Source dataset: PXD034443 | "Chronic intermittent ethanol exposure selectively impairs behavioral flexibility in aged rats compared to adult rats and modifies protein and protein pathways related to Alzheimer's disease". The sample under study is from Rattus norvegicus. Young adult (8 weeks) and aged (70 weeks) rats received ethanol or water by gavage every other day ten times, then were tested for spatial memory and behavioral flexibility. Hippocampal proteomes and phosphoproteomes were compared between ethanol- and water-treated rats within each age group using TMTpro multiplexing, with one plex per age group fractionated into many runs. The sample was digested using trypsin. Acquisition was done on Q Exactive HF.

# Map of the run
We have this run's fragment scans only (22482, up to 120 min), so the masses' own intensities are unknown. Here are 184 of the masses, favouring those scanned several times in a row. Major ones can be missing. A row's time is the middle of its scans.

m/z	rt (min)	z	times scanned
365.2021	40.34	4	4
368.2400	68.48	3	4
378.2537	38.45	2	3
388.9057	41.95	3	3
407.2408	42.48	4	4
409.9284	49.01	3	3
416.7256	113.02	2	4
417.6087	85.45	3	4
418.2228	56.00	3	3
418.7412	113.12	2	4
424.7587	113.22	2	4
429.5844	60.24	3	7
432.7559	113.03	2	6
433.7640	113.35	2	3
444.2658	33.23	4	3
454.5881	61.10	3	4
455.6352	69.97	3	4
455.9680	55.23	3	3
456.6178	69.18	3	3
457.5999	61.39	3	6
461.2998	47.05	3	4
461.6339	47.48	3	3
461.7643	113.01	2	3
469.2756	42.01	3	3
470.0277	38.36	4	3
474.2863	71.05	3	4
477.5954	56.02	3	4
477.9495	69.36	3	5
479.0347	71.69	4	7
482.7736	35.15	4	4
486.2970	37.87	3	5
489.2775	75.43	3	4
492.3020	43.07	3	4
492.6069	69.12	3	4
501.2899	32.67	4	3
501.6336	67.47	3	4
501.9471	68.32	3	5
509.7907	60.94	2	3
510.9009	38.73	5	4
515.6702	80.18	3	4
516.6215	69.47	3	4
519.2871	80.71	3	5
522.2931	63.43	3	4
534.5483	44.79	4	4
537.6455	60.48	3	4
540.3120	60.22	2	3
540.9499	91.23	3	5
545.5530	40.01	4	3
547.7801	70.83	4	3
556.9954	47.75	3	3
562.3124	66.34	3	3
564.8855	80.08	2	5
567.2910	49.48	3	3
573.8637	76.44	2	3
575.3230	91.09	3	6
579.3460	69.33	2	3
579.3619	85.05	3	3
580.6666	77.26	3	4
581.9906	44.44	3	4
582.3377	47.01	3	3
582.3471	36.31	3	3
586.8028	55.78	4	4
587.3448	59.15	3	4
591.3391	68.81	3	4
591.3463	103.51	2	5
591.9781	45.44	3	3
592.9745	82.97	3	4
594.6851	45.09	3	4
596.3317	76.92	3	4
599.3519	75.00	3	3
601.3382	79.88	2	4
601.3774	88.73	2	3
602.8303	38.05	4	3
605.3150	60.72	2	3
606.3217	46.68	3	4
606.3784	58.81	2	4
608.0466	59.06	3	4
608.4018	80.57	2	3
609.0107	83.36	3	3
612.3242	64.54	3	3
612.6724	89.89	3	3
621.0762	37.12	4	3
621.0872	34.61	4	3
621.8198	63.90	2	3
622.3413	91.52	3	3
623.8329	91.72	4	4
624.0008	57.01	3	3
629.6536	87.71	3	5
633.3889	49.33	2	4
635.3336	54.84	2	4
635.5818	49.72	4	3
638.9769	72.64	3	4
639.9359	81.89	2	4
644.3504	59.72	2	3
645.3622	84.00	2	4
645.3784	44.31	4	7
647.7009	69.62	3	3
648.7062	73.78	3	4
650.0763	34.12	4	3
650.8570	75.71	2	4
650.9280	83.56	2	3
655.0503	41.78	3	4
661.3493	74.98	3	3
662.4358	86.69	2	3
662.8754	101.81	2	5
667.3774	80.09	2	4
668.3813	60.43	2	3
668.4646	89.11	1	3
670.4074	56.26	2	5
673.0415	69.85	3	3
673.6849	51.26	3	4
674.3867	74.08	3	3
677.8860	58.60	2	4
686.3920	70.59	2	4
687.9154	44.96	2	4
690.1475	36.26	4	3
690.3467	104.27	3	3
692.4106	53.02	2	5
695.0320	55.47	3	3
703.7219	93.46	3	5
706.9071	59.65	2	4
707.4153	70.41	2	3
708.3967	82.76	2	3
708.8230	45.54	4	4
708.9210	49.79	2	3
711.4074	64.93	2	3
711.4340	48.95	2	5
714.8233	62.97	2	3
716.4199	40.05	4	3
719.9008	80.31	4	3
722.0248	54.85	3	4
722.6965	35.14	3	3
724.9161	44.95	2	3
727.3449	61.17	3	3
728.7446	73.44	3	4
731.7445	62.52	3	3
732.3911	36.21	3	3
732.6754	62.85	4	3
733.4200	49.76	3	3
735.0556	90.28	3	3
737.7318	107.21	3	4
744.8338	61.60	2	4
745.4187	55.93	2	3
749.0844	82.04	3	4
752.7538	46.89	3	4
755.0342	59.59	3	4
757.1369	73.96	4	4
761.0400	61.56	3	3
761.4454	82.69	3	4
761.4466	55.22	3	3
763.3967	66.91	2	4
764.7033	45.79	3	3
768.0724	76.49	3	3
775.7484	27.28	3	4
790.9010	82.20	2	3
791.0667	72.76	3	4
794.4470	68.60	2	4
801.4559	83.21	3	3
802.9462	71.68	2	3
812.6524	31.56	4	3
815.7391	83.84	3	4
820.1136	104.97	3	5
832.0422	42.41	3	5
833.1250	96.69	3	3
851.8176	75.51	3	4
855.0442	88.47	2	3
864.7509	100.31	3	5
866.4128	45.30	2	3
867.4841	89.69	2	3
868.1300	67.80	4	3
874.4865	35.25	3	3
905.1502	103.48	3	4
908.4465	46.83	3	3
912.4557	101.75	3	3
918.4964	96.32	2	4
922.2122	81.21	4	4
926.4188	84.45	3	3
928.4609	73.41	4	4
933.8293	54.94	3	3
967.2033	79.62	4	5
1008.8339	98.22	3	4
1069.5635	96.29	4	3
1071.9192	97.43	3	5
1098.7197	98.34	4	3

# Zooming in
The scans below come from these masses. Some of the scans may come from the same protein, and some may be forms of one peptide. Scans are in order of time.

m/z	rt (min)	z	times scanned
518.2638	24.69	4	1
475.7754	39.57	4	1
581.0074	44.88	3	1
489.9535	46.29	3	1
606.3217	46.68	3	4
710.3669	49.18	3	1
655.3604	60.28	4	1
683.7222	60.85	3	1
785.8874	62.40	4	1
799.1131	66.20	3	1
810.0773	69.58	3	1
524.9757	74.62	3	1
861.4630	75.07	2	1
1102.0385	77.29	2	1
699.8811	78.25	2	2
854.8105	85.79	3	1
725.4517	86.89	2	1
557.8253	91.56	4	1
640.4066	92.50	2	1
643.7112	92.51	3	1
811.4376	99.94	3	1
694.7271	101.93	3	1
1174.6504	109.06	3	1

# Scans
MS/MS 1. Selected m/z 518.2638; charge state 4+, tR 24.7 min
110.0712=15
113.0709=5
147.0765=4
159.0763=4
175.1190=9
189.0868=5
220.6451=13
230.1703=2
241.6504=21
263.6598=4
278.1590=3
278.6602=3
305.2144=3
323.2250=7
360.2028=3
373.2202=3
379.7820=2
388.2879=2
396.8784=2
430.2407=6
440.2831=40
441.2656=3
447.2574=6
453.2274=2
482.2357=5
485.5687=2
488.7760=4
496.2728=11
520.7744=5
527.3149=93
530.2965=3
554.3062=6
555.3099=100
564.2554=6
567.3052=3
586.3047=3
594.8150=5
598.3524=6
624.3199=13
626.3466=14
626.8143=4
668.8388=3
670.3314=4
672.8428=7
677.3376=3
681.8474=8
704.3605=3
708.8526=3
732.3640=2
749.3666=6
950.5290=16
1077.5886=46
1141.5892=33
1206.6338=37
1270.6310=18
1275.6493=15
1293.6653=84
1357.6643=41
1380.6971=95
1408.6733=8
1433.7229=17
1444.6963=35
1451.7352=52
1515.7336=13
ID: [TMTpro]-SYASSETM[Oxidation]VR[Methyl]GHGPTR
ID confidence: fairly confident
Other possibilities: -
Source protein: Glial fibrillary acidic protein (Gfap, P47819)
Assignments: H immonium 110.0712 | int(AS) 159.0763 | y1 175.1190 | intact tag 305.2144 | y3 373.2202 | y4 430.2407 | y8++ 447.2574 | y12+++ 453.2274 | y13+++ 482.2357 | y9-CH4SO++ 488.7760 | y9++ 520.7744 | a2 527.3149 | b2 555.3099 | y5 567.3052 | a3 598.3524 | y6 624.3199 | b3 626.3466 | y11-H2O++ 626.8143 | y12-H2O++ 670.3314 | y14-H2O++ 749.3666 | y10-CH4SO 1077.5886 | y10 1141.5892 | y11-CH4SO 1206.6338 | y11 1270.6310 | y12-CH4SO 1293.6653 | y12 1357.6643 | y13-CH4SO 1380.6971 | y13 1444.6963 | y14-CH4SO 1451.7352 | y14 1515.7336

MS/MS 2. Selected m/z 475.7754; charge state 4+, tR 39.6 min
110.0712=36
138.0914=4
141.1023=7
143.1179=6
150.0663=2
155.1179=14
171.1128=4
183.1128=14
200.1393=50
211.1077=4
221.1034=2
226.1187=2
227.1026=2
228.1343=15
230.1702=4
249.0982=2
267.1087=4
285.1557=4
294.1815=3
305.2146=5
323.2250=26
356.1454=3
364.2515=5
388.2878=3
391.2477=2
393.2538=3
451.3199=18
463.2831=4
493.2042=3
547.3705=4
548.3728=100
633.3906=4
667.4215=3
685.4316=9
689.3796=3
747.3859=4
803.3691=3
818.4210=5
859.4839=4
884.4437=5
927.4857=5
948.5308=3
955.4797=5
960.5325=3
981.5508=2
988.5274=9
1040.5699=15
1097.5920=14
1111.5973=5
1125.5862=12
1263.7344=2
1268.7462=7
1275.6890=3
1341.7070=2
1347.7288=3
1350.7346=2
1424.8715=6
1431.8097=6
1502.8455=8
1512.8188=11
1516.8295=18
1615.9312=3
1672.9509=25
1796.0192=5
ID: [TMTpro]-NLGLASPEEHPK[TMTpro]
ID confidence: fairly confident
Other possibilities: -
Source protein: Protein PALS1 (Pals1, B4F7E7)
Assignments: H immonium 110.0712 | intact tag 305.2146 | int(PEE) 356.1454 | y1 451.3199 | int(PEEH) 493.2042 | y2 548.3728 | y3-H2O 667.4215 | y3 685.4316 | y6 1040.5699 | y10-H2O 1350.7346

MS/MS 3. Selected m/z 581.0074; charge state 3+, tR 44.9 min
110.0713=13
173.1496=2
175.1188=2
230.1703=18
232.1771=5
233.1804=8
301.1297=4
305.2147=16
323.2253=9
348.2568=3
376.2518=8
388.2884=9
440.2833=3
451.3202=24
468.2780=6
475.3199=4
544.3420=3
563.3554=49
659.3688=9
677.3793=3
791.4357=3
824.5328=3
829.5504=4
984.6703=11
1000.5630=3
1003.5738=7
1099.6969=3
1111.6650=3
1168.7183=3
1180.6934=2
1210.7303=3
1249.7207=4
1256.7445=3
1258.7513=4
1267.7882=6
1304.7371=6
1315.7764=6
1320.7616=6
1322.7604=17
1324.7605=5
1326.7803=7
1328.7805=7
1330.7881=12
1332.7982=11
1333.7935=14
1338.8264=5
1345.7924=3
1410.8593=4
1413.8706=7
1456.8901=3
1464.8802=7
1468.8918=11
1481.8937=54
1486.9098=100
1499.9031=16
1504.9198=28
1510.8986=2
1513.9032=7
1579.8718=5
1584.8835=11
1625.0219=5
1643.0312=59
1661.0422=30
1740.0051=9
ID: [TMTpro]-AVS[Phospho]DTK[TMTpro]K[TMTpro]
ID confidence: fairly confident
Other possibilities: -
Source protein: Syntaxin-1B (Stx1b, P61265) (or a close relative)
Assignments: intact tag 305.2147 | a1 348.2568 | b1 376.2518 | y1 451.3202 | b2 475.3199 | b3-H3PO4 544.3420 | b4-H3PO4 659.3688 | y3 984.6703 | y4 1099.6969 | y5-H3PO4 1168.7183 | y6-H3PO4 1267.7882

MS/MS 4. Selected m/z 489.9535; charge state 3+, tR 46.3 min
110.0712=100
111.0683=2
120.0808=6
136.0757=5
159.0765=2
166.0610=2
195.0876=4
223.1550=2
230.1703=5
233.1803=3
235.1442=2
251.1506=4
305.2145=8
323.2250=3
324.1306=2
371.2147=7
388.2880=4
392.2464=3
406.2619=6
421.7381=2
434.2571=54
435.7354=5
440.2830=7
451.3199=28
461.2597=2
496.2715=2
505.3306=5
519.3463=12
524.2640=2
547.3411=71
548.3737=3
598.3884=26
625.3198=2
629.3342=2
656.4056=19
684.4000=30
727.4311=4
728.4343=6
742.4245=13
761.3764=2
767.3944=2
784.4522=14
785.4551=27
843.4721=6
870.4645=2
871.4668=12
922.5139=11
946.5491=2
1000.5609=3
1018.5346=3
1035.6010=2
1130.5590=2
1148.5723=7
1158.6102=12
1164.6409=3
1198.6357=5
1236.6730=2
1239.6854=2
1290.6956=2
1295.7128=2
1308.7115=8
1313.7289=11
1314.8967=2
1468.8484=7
ID: [TMTpro]-ELHGEFK[TMTpro]
ID confidence: confident
Other possibilities: -
Source protein: Glycoprotein m6b (Gpm6b, A0A0G2JZB8)
Assignments: H immonium 110.0712 | F immonium 120.0808 | int(HG) 195.0876 | int(LH-CO) 223.1550 | int(LH) 251.1506 | intact tag 305.2145 | int(HGE) 324.1306 | b4++ 371.2147 | a1 406.2619 | b1 434.2571 | b5++ 435.7354 | y1 451.3199 | y5++ 461.2597 | a2 519.3463 | b2 547.3411 | y2 598.3884 | a3 656.4056 | b3 684.4000 | y3 727.4311 | y4 784.4522 | b5 870.4645

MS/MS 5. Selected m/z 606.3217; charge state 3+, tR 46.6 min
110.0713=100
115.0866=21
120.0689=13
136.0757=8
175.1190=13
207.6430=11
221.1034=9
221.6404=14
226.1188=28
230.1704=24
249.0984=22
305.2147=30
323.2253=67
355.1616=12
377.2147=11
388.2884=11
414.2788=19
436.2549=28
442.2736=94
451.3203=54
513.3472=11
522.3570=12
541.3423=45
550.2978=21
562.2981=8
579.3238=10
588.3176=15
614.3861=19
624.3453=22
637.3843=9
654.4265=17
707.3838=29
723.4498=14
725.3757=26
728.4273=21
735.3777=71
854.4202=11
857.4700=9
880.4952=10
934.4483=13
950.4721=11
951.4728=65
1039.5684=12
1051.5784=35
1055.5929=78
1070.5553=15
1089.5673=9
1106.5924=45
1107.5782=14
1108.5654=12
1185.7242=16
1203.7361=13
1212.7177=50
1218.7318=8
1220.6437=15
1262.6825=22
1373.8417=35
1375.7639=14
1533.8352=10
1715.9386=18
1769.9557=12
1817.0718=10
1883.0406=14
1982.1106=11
ID: [TMTpro]-MNGQPQENYK[TMTpro]
ID confidence: confident
Other possibilities: -
Source protein: Ig gamma-2A chain C region (Igg-2a, P20760) (or a close relative)
Assignments: Y immonium 136.0757 | intact tag 305.2147 | b1 436.2549 | y1 451.3203 | b2 550.2978 | a3 579.3238 | y2 614.3861 | a4 707.3838 | y3 728.4273 | b4 735.3777 | y4 857.4700

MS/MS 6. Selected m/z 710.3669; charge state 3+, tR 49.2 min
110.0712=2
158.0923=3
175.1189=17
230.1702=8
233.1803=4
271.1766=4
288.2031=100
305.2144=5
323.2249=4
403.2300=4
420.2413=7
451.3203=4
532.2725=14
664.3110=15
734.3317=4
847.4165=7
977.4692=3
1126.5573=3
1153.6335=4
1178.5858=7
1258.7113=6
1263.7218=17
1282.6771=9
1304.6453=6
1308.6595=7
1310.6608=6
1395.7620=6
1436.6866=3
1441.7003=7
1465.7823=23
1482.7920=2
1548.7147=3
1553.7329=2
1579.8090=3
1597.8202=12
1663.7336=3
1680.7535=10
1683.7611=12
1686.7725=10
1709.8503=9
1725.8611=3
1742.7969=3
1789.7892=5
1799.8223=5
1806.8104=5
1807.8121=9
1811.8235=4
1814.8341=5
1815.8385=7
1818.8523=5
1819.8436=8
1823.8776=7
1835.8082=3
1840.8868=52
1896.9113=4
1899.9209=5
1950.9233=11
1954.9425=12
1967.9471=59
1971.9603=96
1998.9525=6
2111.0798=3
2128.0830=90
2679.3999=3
ID: [TMTpro]-DEDGK[TMTpro]ELSDEDIR
ID confidence: confident
Other possibilities: -
Source protein: Cytochrome P450 4F1 (Cyp4f1, P33274) (or a close relative)
Assignments: y1-NH3 158.0923 | y1 175.1189 | y2-NH3 271.1766 | y2 288.2031 | intact tag 305.2144 | y3 403.2300 | b1 420.2413 | y4 532.2725 | b3 664.3110 | y6 734.3317 | y7 847.4165 | b5 1153.6335 | b6 1282.6771 | b7 1395.7620 | y10 1465.7823 | b8 1482.7920 | b9-H2O 1579.8090 | b9 1597.8202 | y12 1709.8503 | b11-H2O 1823.8776

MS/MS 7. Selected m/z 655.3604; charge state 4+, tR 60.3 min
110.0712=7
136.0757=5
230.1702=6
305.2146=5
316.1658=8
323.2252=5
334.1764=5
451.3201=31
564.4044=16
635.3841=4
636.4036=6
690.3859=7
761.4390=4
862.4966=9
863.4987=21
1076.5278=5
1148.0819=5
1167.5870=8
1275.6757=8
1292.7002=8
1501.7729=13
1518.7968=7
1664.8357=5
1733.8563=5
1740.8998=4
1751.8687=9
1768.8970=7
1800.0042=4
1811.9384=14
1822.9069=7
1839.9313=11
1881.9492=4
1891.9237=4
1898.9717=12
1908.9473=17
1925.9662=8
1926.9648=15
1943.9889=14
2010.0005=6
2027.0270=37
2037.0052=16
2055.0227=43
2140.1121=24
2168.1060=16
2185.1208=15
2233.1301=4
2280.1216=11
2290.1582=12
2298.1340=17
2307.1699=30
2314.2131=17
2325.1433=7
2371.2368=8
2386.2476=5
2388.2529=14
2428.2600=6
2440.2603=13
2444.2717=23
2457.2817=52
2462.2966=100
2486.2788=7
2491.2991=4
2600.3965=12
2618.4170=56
ID: [TMTpro]-NRDELGFRPEYSASQLK[TMTpro]
ID confidence: confident
Other possibilities: -
Source protein: Poly [ADP-ribose] polymerase 1 (Parp1, P27008)
Assignments: Y immonium 136.0757 | intact tag 305.2146 | y1 451.3201 | y2 564.4044 | b3 690.3859 | b8-NH3 1275.6757 | b8 1292.7002 | b10-NH3 1501.7729 | b10 1518.7968 | b11-NH3 1664.8357 | a12 1740.8998 | b12-NH3 1751.8687 | b12 1768.8970 | y13 1800.0042 | a13 1811.9384 | b13-NH3 1822.9069 | b13 1839.9313 | a14 1898.9717 | b14-H2O 1908.9473 | b14 1926.9648 | y15-NH3 2027.0270 | b15-H2O 2037.0052 | b15 2055.0227 | a16 2140.1121 | b16 2168.1060 | p 2618.4170

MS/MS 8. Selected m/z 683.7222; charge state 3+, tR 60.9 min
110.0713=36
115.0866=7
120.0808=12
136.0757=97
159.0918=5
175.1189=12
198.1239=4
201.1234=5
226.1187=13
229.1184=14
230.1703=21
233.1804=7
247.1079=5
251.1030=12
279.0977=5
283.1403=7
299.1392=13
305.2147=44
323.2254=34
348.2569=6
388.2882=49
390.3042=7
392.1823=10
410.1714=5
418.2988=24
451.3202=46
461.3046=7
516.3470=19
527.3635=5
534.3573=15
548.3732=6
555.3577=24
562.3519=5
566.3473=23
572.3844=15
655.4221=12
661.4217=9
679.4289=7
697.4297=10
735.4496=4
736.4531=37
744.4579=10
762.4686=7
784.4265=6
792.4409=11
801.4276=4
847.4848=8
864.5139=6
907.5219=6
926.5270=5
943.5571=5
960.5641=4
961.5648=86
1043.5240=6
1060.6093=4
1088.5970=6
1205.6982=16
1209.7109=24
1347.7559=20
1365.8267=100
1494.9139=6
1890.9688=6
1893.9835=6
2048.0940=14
ID: LDYYTK[TMTpro]PQGLDK[TMTpro]
ID confidence: confident
Other possibilities: -
Source protein: Ankyrin repeat and MYND domain-containing protein 2 (Ankmy2, A0A0G2K8N6)
Assignments: Y immonium 136.0757 | a2 201.1234 | b2 229.1184 | int(PQG) 283.1403 | intact tag 305.2147 | b3 392.1823 | y1 451.3202 | y2 566.3473 | y3-H2O 661.4217 | y3 679.4289 | y4 736.4531 | y5-NH3 847.4848 | y5 864.5139 | y6-H2O 943.5571 | y6 961.5648 | b6 1088.5970 | y8 1494.9139

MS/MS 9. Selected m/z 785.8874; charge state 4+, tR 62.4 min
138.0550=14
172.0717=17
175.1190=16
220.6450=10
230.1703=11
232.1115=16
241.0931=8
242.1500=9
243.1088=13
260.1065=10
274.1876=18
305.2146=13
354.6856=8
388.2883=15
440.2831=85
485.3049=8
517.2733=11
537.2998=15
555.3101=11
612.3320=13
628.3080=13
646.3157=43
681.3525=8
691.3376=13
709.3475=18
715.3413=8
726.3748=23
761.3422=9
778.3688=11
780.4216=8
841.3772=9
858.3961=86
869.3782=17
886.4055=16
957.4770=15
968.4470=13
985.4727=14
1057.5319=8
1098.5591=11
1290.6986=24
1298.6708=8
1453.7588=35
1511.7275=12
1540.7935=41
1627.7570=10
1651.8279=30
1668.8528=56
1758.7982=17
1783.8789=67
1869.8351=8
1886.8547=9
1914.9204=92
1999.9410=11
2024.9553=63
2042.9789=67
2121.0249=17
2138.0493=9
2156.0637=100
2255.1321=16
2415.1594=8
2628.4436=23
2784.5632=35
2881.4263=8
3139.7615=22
ID: [TMTpro]-NGSYC[Carbamidomethyl]VLQMDQSYK[TMTpro]PDENEVR
ID confidence: confident
Other possibilities: -
Source protein: Bifunctional purine biosynthesis protein ATIC (Atic, O35567)
Assignments: y1 175.1190 | int(C[Carbamidomethyl]V-CO) 232.1115 | int(LQ) 242.1500 | int(C[Carbamidomethyl]V) 260.1065 | y2 274.1876 | intact tag 305.2146 | y4 517.2733 | y5-H2O 628.3080 | y5 646.3157 | b4-NH3 709.3475 | b4 726.3748 | y6 761.3422 | y7-NH3 841.3772 | y7 858.3961 | b5-NH3 869.3782 | b5 886.4055 | a6 957.4770 | b6-NH3 968.4470 | b6 985.4727 | b7 1098.5591 | y8 1290.6986 | y9 1453.7588 | y10 1540.7935 | y11-NH3 1651.8279 | y11 1668.8528 | y12 1783.8789 | y13 1914.9204 | y14-H2O 2024.9553 | y14 2042.9789 | y15-H2O 2138.0493 | y15 2156.0637 | y16 2255.1321 | y17 2415.1594

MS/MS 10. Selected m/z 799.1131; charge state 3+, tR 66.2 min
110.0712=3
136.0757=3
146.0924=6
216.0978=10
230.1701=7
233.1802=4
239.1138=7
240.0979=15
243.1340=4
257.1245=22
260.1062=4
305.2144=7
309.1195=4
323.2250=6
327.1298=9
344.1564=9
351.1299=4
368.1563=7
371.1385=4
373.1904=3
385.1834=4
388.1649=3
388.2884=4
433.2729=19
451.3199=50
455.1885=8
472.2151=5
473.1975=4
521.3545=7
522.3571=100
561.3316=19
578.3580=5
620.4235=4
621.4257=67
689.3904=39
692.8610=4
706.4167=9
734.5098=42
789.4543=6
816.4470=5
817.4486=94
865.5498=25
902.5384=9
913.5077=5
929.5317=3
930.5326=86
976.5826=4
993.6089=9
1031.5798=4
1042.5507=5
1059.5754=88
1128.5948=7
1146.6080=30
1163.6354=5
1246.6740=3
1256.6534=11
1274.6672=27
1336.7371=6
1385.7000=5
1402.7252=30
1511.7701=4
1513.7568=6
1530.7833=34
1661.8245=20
ID: [TMTpro]-QQQQIESQQQMLVAK[TMTpro]
ID confidence: confident
Other possibilities: -
Source protein: Protein phosphatase 1, regulatory subunit 13B (Ppp1r13b, A0ABK0LM46)
Assignments: int(SQ) 216.0978 | int(IE) 243.1340 | int(QQ) 257.1245 | int(QM) 260.1062 | intact tag 305.2144 | int(SQQ) 344.1564 | int(QML) 373.1904 | int(QQQ) 385.1834 | int(QQM) 388.1649 | b1 433.2729 | y1 451.3199 | int(SQQQ) 472.2151 | int(ESQQ) 473.1975 | y2 522.3571 | b2 561.3316 | y3 621.4257 | b3 689.3904 | y4 734.5098 | a4 789.4543 | b4 817.4486 | y5 865.5498 | a5 902.5384 | b5-NH3 913.5077 | b5 930.5326 | y6-NH3 976.5826 | y6 993.6089 | a6 1031.5798 | b6-NH3 1042.5507 | b6 1059.5754 | b7-H2O 1128.5948 | b7 1146.6080 | a8 1246.6740 | b8-H2O 1256.6534 | b8 1274.6672 | b9-NH3 1385.7000 | b9 1402.7252 | b10-NH3 1513.7568 | b10 1530.7833 | b11 1661.8245

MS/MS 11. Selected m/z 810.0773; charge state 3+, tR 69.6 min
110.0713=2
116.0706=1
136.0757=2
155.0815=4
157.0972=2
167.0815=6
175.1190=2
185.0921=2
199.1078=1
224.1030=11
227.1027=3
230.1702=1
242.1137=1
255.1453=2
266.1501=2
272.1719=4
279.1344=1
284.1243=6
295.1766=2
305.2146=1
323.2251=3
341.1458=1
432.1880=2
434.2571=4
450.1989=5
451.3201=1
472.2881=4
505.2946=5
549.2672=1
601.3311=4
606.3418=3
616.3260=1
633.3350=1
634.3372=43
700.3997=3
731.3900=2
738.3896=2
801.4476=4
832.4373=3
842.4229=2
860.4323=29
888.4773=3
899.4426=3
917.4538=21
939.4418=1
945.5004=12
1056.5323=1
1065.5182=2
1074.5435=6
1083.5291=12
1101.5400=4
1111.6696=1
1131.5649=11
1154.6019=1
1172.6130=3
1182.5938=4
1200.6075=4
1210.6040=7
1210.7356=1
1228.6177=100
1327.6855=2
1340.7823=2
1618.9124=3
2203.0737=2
ID: [TMTpro]-EAEPEGPSVPGEGSTVESLPR
ID confidence: confident
Other possibilities: -
Source protein: Protein phosphatase 1, regulatory subunit 13B (Ppp1r13b, A0ABK0LM46)
Assignments: int(GP) 155.0815 | int(PS-CO) 157.0972 | int(PS-H2O) 167.0815 | y1 175.1190 | int(PS) 185.0921 | int(EP-CO) 199.1078 | int(GPS-H2O) 224.1030 | int(EP) 227.1027 | int(GPS) 242.1137 | y2-NH3 255.1453 | y2 272.1719 | int(PEG) 284.1243 | intact tag 305.2146 | int(PGEG) 341.1458 | b1 434.2571 | y4 472.2881 | b2 505.2946 | y5 601.3311 | a3 606.3418 | b3-H2O 616.3260 | b3 634.3372 | y6 700.3997 | b4 731.3900 | y7 801.4476 | a5 832.4373 | b5-H2O 842.4229 | b5 860.4323 | y8 888.4773 | b6-H2O 899.4426 | b6 917.4538 | y9 945.5004 | y10-H2O 1056.5323 | y10 1074.5435 | b8-H2O 1083.5291 | b8 1101.5400 | y11 1131.5649 | a9 1172.6130 | b9-H2O 1182.5938 | b9 1200.6075 | y12-H2O 1210.6040 | y12 1228.6177 | y13 1327.6855

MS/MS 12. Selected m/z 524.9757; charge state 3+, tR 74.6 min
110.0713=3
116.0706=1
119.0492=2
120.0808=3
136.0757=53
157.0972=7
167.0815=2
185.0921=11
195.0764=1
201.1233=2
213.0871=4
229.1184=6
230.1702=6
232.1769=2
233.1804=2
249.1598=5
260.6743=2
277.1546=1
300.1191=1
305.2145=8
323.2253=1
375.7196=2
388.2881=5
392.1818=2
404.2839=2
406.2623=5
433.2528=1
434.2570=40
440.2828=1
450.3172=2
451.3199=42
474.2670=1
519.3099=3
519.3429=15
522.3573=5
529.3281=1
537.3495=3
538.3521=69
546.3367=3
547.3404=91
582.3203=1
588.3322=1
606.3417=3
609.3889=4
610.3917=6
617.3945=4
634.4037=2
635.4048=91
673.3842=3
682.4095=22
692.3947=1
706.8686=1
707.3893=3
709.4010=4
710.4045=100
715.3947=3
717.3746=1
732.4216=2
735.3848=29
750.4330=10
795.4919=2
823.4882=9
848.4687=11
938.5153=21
ID: [TMTpro]-ELYIDPSK[TMTpro]
ID confidence: confident
Other possibilities: -
Source protein: Negative regulator of ubiquitin-like proteins 1 (Nub1, A0ABK0LZ87)
Assignments: Y immonium 136.0757 | int(PS-CO) 157.0972 | int(PS-H2O) 167.0815 | int(PS) 185.0921 | int(ID-CO) 201.1233 | int(DP) 213.0871 | int(ID) 229.1184 | int(LY-CO) 249.1598 | y2-H2O++ 260.6743 | int(LY) 277.1546 | int(DPS) 300.1191 | intact tag 305.2145 | y4++ 375.7196 | int(YID) 392.1818 | a1 406.2623 | b1 434.2570 | y1 451.3199 | a2 519.3429 | b2-H2O 529.3281 | y2 538.3521 | b2 547.3404 | y3-H2O 617.3945 | y3 635.4048 | a3 682.4095 | b3-H2O 692.3947 | b3 710.4045 | y4-H2O 732.4216 | y4 750.4330 | a4 795.4919 | b4 823.4882 | b5 938.5153
Likely interfering peptide: [TMTpro]-VDSEILSAK[TMTpro]/3 at m/z 523.98, with b2 519.3099 | y2 522.3573 | b3 606.3417 | y3 609.3889 | b4 735.3848 | b5 848.4687

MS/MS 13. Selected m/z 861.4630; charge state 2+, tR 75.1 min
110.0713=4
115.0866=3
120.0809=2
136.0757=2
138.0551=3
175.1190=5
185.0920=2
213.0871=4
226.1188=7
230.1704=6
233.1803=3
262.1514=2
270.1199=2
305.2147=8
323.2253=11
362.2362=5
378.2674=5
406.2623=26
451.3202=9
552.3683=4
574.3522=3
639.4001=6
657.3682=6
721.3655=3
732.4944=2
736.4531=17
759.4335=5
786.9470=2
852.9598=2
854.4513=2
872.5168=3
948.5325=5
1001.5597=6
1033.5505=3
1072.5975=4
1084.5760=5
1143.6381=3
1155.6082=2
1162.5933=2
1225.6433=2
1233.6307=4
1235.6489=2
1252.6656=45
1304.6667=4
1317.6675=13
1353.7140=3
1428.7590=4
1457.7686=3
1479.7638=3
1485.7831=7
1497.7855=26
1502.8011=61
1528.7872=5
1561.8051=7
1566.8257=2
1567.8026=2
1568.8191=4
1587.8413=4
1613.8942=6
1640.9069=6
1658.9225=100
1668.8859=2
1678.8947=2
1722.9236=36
ID: [TMTpro]-TPAGQLEAALGM[Oxidation]SR
ID confidence: fairly confident
Other possibilities: -
Source protein: Exopolyphosphatase PRUNE1 (Prune1, Q6AYG3)
Assignments: y1 175.1190 | y2 262.1514 | intact tag 305.2147 | a1 378.2674 | b1 406.2623 | b3 574.3522 | y7-CH4SO 657.3682 | y7 721.3655 | b5 759.4335 | b6 872.5168 | b7 1001.5597 | b8 1072.5975 | y11-CH4SO 1084.5760 | b9 1143.6381 | y12-CH4SO 1155.6082 | y13-CH4SO 1252.6656

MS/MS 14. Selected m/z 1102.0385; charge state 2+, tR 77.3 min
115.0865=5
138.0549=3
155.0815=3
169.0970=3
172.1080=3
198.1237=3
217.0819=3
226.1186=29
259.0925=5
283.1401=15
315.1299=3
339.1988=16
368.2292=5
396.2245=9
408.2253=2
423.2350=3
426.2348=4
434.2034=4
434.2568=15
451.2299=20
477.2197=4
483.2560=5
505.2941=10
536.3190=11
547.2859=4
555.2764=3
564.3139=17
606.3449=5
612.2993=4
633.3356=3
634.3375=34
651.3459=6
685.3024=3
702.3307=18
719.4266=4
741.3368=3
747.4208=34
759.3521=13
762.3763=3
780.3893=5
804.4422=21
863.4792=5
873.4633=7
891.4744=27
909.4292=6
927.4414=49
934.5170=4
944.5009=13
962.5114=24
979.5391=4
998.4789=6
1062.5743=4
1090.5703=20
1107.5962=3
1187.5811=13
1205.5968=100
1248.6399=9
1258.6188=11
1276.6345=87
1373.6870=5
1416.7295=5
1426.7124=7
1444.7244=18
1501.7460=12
ID: [TMTpro]-EAELGSAQDAPAGPQLSEE
ID confidence: confident
Other possibilities: -
Source protein: Ankyrin repeat and MYND domain-containing protein 2 (Ankmy2, A0A0G2K8N6)
Assignments: int(GP) 155.0815 | int(AP) 169.0970 | int(PQ-CO) 198.1237 | int(SE) 217.0819 | int(PQ) 226.1186 | y2-H2O 259.0925 | int(GPQ) 283.1401 | int(AQD) 315.1299 | int(GPQL) 396.2245 | int(PQLS) 426.2348 | b1 434.2568 | int(PAGPQ) 451.2299 | y4 477.2197 | b2 505.2941 | int(PQLSE) 555.2764 | int(PAGPQL) 564.3139 | a3 606.3449 | b3 634.3375 | y6-NH3 685.3024 | y6 702.3307 | a4 719.4266 | y7-H2O 741.3368 | b4 747.4208 | y7 759.3521 | b5 804.4422 | a6 863.4792 | b6-H2O 873.4633 | b6 891.4744 | y9-H2O 909.4292 | y9 927.4414 | a7 934.5170 | b7-H2O 944.5009 | b7 962.5114 | y10 998.4789 | a8 1062.5743 | b8 1090.5703 | b9-H2O 1187.5811 | b9 1205.5968 | a10 1248.6399 | b10-H2O 1258.6188 | b10 1276.6345 | b11 1373.6870 | a12 1416.7295 | b12-H2O 1426.7124 | b12 1444.7244 | b13 1501.7460

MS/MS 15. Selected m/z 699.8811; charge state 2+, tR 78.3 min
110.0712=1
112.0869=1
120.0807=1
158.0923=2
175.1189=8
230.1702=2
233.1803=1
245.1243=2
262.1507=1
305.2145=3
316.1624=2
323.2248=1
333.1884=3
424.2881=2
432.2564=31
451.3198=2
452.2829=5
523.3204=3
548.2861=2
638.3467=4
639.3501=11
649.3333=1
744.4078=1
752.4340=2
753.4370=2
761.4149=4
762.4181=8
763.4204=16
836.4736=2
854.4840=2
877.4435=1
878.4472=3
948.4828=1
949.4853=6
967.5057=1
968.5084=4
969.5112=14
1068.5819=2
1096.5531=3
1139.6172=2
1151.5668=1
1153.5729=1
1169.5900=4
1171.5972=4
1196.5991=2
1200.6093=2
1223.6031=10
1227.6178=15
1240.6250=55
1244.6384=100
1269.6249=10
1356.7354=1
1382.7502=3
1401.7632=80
ID: [TMTpro]-FADLTDVASR
ID confidence: confident
Other possibilities: -
Source protein: Glial fibrillary acidic protein (Gfap, P47819)
Assignments: R-NH3 immonium 112.0869 | F immonium 120.0807 | y1-NH3 158.0923 | y1 175.1189 | y2-NH3 245.1243 | y2 262.1507 | intact tag 305.2145 | y3-NH3 316.1624 | y3 333.1884 | a1 424.2881 | y4 432.2564 | b1 452.2829 | b2 523.3204 | b3 638.3467 | y7 761.4149 | b6 967.5057

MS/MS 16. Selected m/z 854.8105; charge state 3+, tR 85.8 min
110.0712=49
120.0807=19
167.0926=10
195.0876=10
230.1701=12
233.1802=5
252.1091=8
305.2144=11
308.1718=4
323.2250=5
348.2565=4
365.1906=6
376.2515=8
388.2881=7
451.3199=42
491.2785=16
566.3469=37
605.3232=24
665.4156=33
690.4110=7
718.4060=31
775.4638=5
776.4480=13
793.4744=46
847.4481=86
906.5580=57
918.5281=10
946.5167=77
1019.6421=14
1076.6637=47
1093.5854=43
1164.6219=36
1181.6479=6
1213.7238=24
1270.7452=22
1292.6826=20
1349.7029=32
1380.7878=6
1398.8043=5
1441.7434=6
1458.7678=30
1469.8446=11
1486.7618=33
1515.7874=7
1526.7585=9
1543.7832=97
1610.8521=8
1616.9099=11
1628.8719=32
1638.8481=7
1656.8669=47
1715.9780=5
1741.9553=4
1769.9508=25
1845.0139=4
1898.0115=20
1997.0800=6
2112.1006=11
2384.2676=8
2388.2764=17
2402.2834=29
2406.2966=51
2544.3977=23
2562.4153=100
ID: [TMTpro]-ADNIEVFAQGHGIIQVDK[TMTpro]
ID confidence: confident
Other possibilities: -
Source protein: Tripeptidyl-peptidase 2 (Tpp2, Q64560)
Assignments: H immonium 110.0712 | F immonium 120.0807 | int(GH-CO) 167.0926 | int(GH) 195.0876 | int(GHG) 252.1091 | intact tag 305.2144 | int(HGI) 308.1718 | a1 348.2565 | int(GHGI) 365.1906 | b1 376.2515 | y1 451.3199 | b2 491.2785 | y2 566.3469 | b3 605.3232 | y3 665.4156 | a4 690.4110 | b4 718.4060 | y4-H2O 775.4638 | y4-NH3 776.4480 | y4 793.4744 | b5 847.4481 | y5 906.5580 | a6 918.5281 | b6 946.5167 | y6 1019.6421 | y7 1076.6637 | b7 1093.5854 | b8 1164.6219 | y8 1213.7238 | y9 1270.7452 | b9 1292.6826 | b10 1349.7029 | y10-H2O 1380.7878 | y10 1398.8043 | a11 1458.7678 | y11 1469.8446 | b11 1486.7618 | a12 1515.7874 | b12-NH3 1526.7585 | b12 1543.7832 | y12 1616.9099 | a13 1628.8719 | b13-H2O 1638.8481 | b13 1656.8669 | y13 1715.9780 | a14 1741.9553 | b14 1769.9508 | y14 1845.0139 | b15 1898.0115 | b16 1997.0800 | b17 2112.1006 | p 2562.4153

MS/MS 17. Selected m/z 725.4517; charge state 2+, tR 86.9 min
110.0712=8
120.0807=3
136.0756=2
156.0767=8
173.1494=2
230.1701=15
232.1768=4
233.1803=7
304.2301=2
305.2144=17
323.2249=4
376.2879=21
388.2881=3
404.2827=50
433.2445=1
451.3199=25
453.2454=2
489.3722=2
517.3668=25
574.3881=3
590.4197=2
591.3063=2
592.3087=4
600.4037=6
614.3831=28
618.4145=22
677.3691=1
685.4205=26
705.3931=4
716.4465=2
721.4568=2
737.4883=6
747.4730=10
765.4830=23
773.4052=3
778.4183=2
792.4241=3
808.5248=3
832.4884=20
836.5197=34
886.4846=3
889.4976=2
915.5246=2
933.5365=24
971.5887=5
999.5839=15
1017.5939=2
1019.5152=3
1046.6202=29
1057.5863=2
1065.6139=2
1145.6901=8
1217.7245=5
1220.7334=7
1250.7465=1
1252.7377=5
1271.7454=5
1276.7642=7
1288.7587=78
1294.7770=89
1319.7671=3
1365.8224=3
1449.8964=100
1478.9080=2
ID: [TMTpro]-VLTFAYK[TMTpro]
ID confidence: confident
Other possibilities: -
Source protein: Tripeptidyl-peptidase 2 (Tpp2, Q64560)
Assignments: F immonium 120.0807 | Y immonium 136.0756 | intact tag 305.2144 | a1 376.2879 | b1 404.2827 | int(LTFA) 433.2445 | y1 451.3199 | a2 489.3722 | b2 517.3668 | a3 590.4197 | b3-H2O 600.4037 | y2 614.3831 | b3 618.4145 | y3 685.4205 | p-H2O++ 716.4465 | a4 737.4883 | b4-H2O 747.4730 | b4 765.4830 | a5 808.5248 | y4 832.4884 | b5 836.5197 | y5-H2O 915.5246 | y5 933.5365 | a6 971.5887 | b6 999.5839 | y6 1046.6202 | p 1449.8964

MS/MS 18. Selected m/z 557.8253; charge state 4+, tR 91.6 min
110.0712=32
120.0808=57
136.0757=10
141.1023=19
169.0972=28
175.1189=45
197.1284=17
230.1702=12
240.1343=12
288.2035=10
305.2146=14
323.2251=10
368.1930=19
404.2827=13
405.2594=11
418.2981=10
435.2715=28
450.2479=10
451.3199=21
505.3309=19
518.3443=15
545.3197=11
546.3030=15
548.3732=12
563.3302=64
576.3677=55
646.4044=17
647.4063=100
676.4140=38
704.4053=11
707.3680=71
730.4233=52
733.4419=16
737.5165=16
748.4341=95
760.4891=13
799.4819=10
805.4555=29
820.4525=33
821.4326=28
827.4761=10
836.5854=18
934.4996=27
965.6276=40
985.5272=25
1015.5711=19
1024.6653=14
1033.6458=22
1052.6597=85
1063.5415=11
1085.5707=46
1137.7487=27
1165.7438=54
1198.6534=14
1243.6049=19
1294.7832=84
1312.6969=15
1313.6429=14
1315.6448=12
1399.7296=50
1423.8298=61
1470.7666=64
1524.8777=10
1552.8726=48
ID: [TMTpro]-K[TMTpro]VESLEEEIQFLR
ID confidence: confident
Other possibilities: -
Source protein: Glial fibrillary acidic protein (Gfap, P47819)
Assignments: F immonium 120.0808 | y1 175.1189 | y2 288.2035 | intact tag 305.2146 | y3 435.2715 | y4-H2O 545.3197 | y4-NH3 546.3030 | y4 563.3302 | y5 676.4140 | b1 737.5165 | y6 805.4555 | b2 836.5854 | y7 934.4996 | b3 965.6276 | a4 1024.6653 | b4 1052.6597 | y8 1063.5415 | a5 1137.7487 | b5 1165.7438 | b6 1294.7832 | b7 1423.8298 | a8 1524.8777 | b8 1552.8726

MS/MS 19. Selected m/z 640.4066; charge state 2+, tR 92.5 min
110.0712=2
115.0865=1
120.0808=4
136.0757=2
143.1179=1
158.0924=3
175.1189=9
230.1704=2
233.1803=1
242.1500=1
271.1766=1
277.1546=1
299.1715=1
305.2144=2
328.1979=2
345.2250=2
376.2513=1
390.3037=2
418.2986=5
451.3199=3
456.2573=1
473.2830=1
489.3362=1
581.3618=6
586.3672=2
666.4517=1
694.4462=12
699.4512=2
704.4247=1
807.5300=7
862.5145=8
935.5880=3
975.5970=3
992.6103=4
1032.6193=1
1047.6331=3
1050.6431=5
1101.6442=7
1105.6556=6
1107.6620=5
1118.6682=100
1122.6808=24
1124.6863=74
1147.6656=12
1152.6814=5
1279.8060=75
ID: [TMTpro]-LYLLQGIR
ID confidence: confident
Other possibilities: -
Source protein: Negative regulator of ubiquitin-like proteins 1 (Nub1, A0ABK0LZ87)
Assignments: Y immonium 136.0757 | y1-NH3 158.0924 | y1 175.1189 | y2-NH3 271.1766 | intact tag 305.2144 | y3-NH3 328.1979 | y3 345.2250 | a1 390.3037 | b1 418.2986 | y4-NH3 456.2573 | y4 473.2830 | b2 581.3618 | y5 586.3672 | a3 666.4517 | b3 694.4462 | y6 699.4512 | b4 807.5300 | y7 862.5145 | b5 935.5880 | b6 992.6103 | p 1279.8060

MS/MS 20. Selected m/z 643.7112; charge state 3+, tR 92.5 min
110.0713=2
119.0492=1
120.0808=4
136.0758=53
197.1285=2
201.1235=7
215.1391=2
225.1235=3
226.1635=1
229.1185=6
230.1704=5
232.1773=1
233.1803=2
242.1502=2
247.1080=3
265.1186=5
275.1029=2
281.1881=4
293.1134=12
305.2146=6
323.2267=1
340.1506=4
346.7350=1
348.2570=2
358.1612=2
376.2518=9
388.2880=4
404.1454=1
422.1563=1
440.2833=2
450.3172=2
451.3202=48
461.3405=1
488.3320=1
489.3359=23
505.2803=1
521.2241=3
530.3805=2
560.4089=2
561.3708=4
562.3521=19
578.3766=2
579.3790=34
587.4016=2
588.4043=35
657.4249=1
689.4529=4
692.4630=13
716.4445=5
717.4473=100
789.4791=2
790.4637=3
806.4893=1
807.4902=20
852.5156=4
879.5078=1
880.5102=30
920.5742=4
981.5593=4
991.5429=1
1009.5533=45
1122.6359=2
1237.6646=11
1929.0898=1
ID: [TMTpro]-ALVEYEIDLQK[TMTpro]
ID confidence: confident
Other possibilities: -
Source protein: Poly [ADP-ribose] polymerase 1 (Parp1, P27008)
Assignments: Y immonium 136.0758 | int(VE-CO) 201.1235 | y1++ 226.1635 | int(VE) 229.1185 | int(LQ) 242.1502 | int(EY-CO) 265.1186 | int(EY-H2O) 275.1029 | int(EY) 293.1134 | intact tag 305.2146 | int(EID-H2O) 340.1506 | y3++ 346.7350 | a1 348.2570 | int(EID) 358.1612 | b1 376.2518 | int(EYE-H2O) 404.1454 | int(EYE) 422.1563 | y1 451.3202 | a2 461.3405 | b2 489.3359 | int(VEYE) 521.2241 | a3 560.4089 | y2-H2O 561.3708 | y2-NH3 562.3521 | y2 579.3790 | b3 588.4043 | a4 689.4529 | y3 692.4630 | b4 717.4473 | y4-H2O 789.4791 | y4-NH3 790.4637 | y4 807.4902 | a5 852.5156 | b5 880.5102 | y5 920.5742 | a6 981.5593 | b6-H2O 991.5429 | b6 1009.5533 | b7 1122.6359 | b8 1237.6646

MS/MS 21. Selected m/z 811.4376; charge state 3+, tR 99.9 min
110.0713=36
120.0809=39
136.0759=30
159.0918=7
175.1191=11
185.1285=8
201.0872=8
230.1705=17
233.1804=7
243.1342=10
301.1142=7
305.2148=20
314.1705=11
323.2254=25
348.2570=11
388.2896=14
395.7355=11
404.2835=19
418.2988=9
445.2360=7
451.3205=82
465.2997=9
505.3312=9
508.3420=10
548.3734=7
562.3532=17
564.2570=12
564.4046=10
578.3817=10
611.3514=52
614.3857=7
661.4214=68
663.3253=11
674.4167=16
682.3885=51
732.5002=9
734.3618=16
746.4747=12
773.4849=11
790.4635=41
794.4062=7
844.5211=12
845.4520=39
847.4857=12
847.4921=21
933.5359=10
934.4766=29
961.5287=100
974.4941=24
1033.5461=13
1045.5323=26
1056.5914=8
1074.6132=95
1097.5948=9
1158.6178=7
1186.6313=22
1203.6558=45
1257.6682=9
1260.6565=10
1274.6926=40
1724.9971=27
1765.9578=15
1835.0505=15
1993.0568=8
ID: [TMTpro]-VTGVEGNLEALAEYAC[Carbamidomethyl]K[TMTpro]
ID confidence: confident
Other possibilities: -
Source protein: Alpha-catulin (Ctnnal1, D4A739)
Assignments: Y immonium 136.0759 | int(AL) 185.1285 | int(EA) 201.0872 | int(LE) 243.1342 | int(EGN) 301.1142 | intact tag 305.2148 | int(LEA) 314.1705 | b1 404.2835 | y1 451.3205 | b2 505.3312 | b3 562.3532 | y2 611.3514 | b4 661.4214 | y3 682.3885 | b5 790.4635 | y4 845.4520 | b6 847.4857 | a7 933.5359 | b7 961.5287 | y5 974.4941 | y6 1045.5323 | b8 1074.6132 | y7 1158.6178 | b9-NH3 1186.6313 | b9 1203.6558 | b10-NH3 1257.6682 | b10 1274.6926

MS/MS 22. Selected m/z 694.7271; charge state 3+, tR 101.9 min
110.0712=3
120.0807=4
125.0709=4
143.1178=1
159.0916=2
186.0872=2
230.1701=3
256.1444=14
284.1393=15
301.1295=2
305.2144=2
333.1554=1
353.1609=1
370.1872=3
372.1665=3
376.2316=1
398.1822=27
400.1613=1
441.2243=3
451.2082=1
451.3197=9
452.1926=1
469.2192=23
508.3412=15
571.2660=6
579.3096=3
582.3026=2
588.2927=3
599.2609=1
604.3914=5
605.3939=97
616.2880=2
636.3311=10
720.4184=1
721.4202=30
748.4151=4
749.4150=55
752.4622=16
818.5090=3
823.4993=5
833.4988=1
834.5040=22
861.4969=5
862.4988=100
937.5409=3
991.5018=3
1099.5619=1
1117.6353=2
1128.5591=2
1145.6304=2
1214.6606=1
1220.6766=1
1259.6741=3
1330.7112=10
ID: [TMTpro]-Q[Ammonia-loss]YGIIPWNAFPGK[TMTpro]
ID confidence: leaning
Other possibilities: -
Source protein: Glycoprotein m6b (Gpm6b, A0A0G2JZB8), if the peptide is right
Assignments: F immonium 120.0807 | W immonium 159.0916 | int(NA) 186.0872 | int(PW-CO) 256.1444 | int(PW) 284.1393 | int(WN) 301.1295 | intact tag 305.2144 | int(NAF) 333.1554 | int(WNA) 372.1665 | int(PWN) 398.1822 | y1 451.3197 | int(PWNA) 469.2192 | y2 508.3412 | b2 579.3096 | y3 605.3939 | int(PWNAF) 616.2880 | b3 636.3311 | a4 721.4202 | b4 749.4150 | y4 752.4622 | y5 823.4993 | a5 834.5040 | b5 862.4988 | y6 937.5409 | a7 1117.6353 | b7 1145.6304 | y8 1220.6766 | b8 1259.6741 | b9 1330.7112

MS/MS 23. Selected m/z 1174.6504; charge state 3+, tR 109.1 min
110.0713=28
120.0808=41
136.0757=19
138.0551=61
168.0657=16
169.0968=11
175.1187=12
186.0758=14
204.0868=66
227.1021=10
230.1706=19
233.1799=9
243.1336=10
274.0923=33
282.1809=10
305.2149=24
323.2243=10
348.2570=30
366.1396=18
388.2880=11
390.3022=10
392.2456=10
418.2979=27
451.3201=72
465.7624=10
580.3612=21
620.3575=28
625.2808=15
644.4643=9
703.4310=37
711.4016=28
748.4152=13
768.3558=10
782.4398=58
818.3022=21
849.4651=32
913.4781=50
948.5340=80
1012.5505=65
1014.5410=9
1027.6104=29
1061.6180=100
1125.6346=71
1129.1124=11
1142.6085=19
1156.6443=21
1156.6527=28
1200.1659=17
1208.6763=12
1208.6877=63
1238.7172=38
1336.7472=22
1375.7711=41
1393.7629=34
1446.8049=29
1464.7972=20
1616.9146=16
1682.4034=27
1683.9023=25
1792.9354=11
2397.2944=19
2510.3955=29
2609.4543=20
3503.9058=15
ID: [TMTpro]-LSDQTVLFQGAGEAALGIAHLIVMAMEK[TMTpro]
ID confidence: confident
Other possibilities: -
Source protein: NADP-dependent malic enzyme (Me1, P13697)
Assignments: H immonium 110.0713 | F immonium 120.0808 | intact tag 305.2149 | a1 390.3022 | b1 418.2979 | y1 451.3201 | y2 580.3612 | b3 620.3575 | y3 711.4016 | b4 748.4152 | y4 782.4398 | b5 849.4651 | y5 913.4781 | b6 948.5340 | y6 1012.5505 | b7 1061.6180 | y7 1125.6346 | b20++ 1142.6085 | b8 1208.6877 | y8 1238.7172 | b9 1336.7472 | y9 1375.7711 | b10 1393.7629 | y10 1446.8049 | b11 1464.7972 | y12 1616.9146 | b15 1792.9354 | b21 2397.2944 | b22 2510.3955 | b23 2609.4543

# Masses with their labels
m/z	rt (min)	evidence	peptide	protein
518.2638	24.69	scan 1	[TMTpro]-SYASSETM[Oxidation]VR[Methyl]GHGPTR	Gfap
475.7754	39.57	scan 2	[TMTpro]-NLGLASPEEHPK[TMTpro]	Pals1
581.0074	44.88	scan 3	[TMTpro]-AVS[Phospho]DTK[TMTpro]K[TMTpro]	Stx1b (or a close relative)
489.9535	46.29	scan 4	[TMTpro]-ELHGEFK[TMTpro]	Gpm6b
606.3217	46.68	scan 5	[TMTpro]-MNGQPQENYK[TMTpro]	Igg-2a (or a close relative)
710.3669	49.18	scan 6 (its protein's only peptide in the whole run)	[TMTpro]-DEDGK[TMTpro]ELSDEDIR	Cyp4f1 (or a close relative) (rests on one peptide)
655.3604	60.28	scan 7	[TMTpro]-NRDELGFRPEYSASQLK[TMTpro]	Parp1
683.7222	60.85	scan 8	LDYYTK[TMTpro]PQGLDK[TMTpro]	Ankmy2
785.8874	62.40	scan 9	[TMTpro]-NGSYC[Carbamidomethyl]VLQMDQSYK[TMTpro]PDENEVR	Atic
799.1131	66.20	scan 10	[TMTpro]-QQQQIESQQQMLVAK[TMTpro]	Ppp1r13b
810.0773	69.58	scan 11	[TMTpro]-EAEPEGPSVPGEGSTVESLPR	Ppp1r13b
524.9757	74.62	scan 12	[TMTpro]-ELYIDPSK[TMTpro]	Nub1
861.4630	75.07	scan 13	[TMTpro]-TPAGQLEAALGM[Oxidation]SR	Prune1
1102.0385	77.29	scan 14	[TMTpro]-EAELGSAQDAPAGPQLSEE	Ankmy2
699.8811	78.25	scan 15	[TMTpro]-FADLTDVASR	Gfap
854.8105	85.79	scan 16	[TMTpro]-ADNIEVFAQGHGIIQVDK[TMTpro]	Tpp2
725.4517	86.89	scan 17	[TMTpro]-VLTFAYK[TMTpro]	Tpp2
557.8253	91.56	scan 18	[TMTpro]-K[TMTpro]VESLEEEIQFLR	Gfap
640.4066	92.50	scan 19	[TMTpro]-LYLLQGIR	Nub1
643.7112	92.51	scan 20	[TMTpro]-ALVEYEIDLQK[TMTpro]	Parp1
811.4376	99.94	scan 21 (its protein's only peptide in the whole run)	[TMTpro]-VTGVEGNLEALAEYAC[Carbamidomethyl]K[TMTpro]	Ctnnal1 (rests on one peptide)
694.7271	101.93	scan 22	[TMTpro]-Q[Ammonia-loss]YGIIPWNAFPGK[TMTpro] (uncertain)	Gpm6b, if the peptide is right
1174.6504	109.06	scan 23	[TMTpro]-LSDQTVLFQGAGEAALGIAHLIVMAMEK[TMTpro]	Me1

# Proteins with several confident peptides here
- Scans 1, 15 and 18: 3 peptides of Glial fibrillary acidic protein (Gfap, P47819). These scans cover residues 12-27, 187-199 and 259-268 of its 430 residues.
- Scans 7 and 20: 2 peptides of Poly [ADP-ribose] polymerase 1 (Parp1, P27008). These scans cover residues 166-182 and 685-695 of its 1014 residues.
- Scans 8 and 14: 2 peptides of Ankyrin repeat and MYND domain-containing protein 2 (Ankmy2, A0A0G2K8N6). These scans cover residues 141-152 and 418-436 of its 436 residues.
- Scans 10 and 11: 2 peptides of Protein phosphatase 1, regulatory subunit 13B (Ppp1r13b, A0ABK0LM46). These scans cover residues 235-249 and 744-764 of its 1185 residues.
- Scans 12 and 19: 2 peptides of Negative regulator of ubiquitin-like proteins 1 (Nub1, A0ABK0LZ87). These scans cover residues 348-355 and 378-385 of its 621 residues.
- Scans 16 and 17: 2 peptides of Tripeptidyl-peptidase 2 (Tpp2, Q64560). These scans cover residues 489-506 and 1181-1187 of its 1249 residues.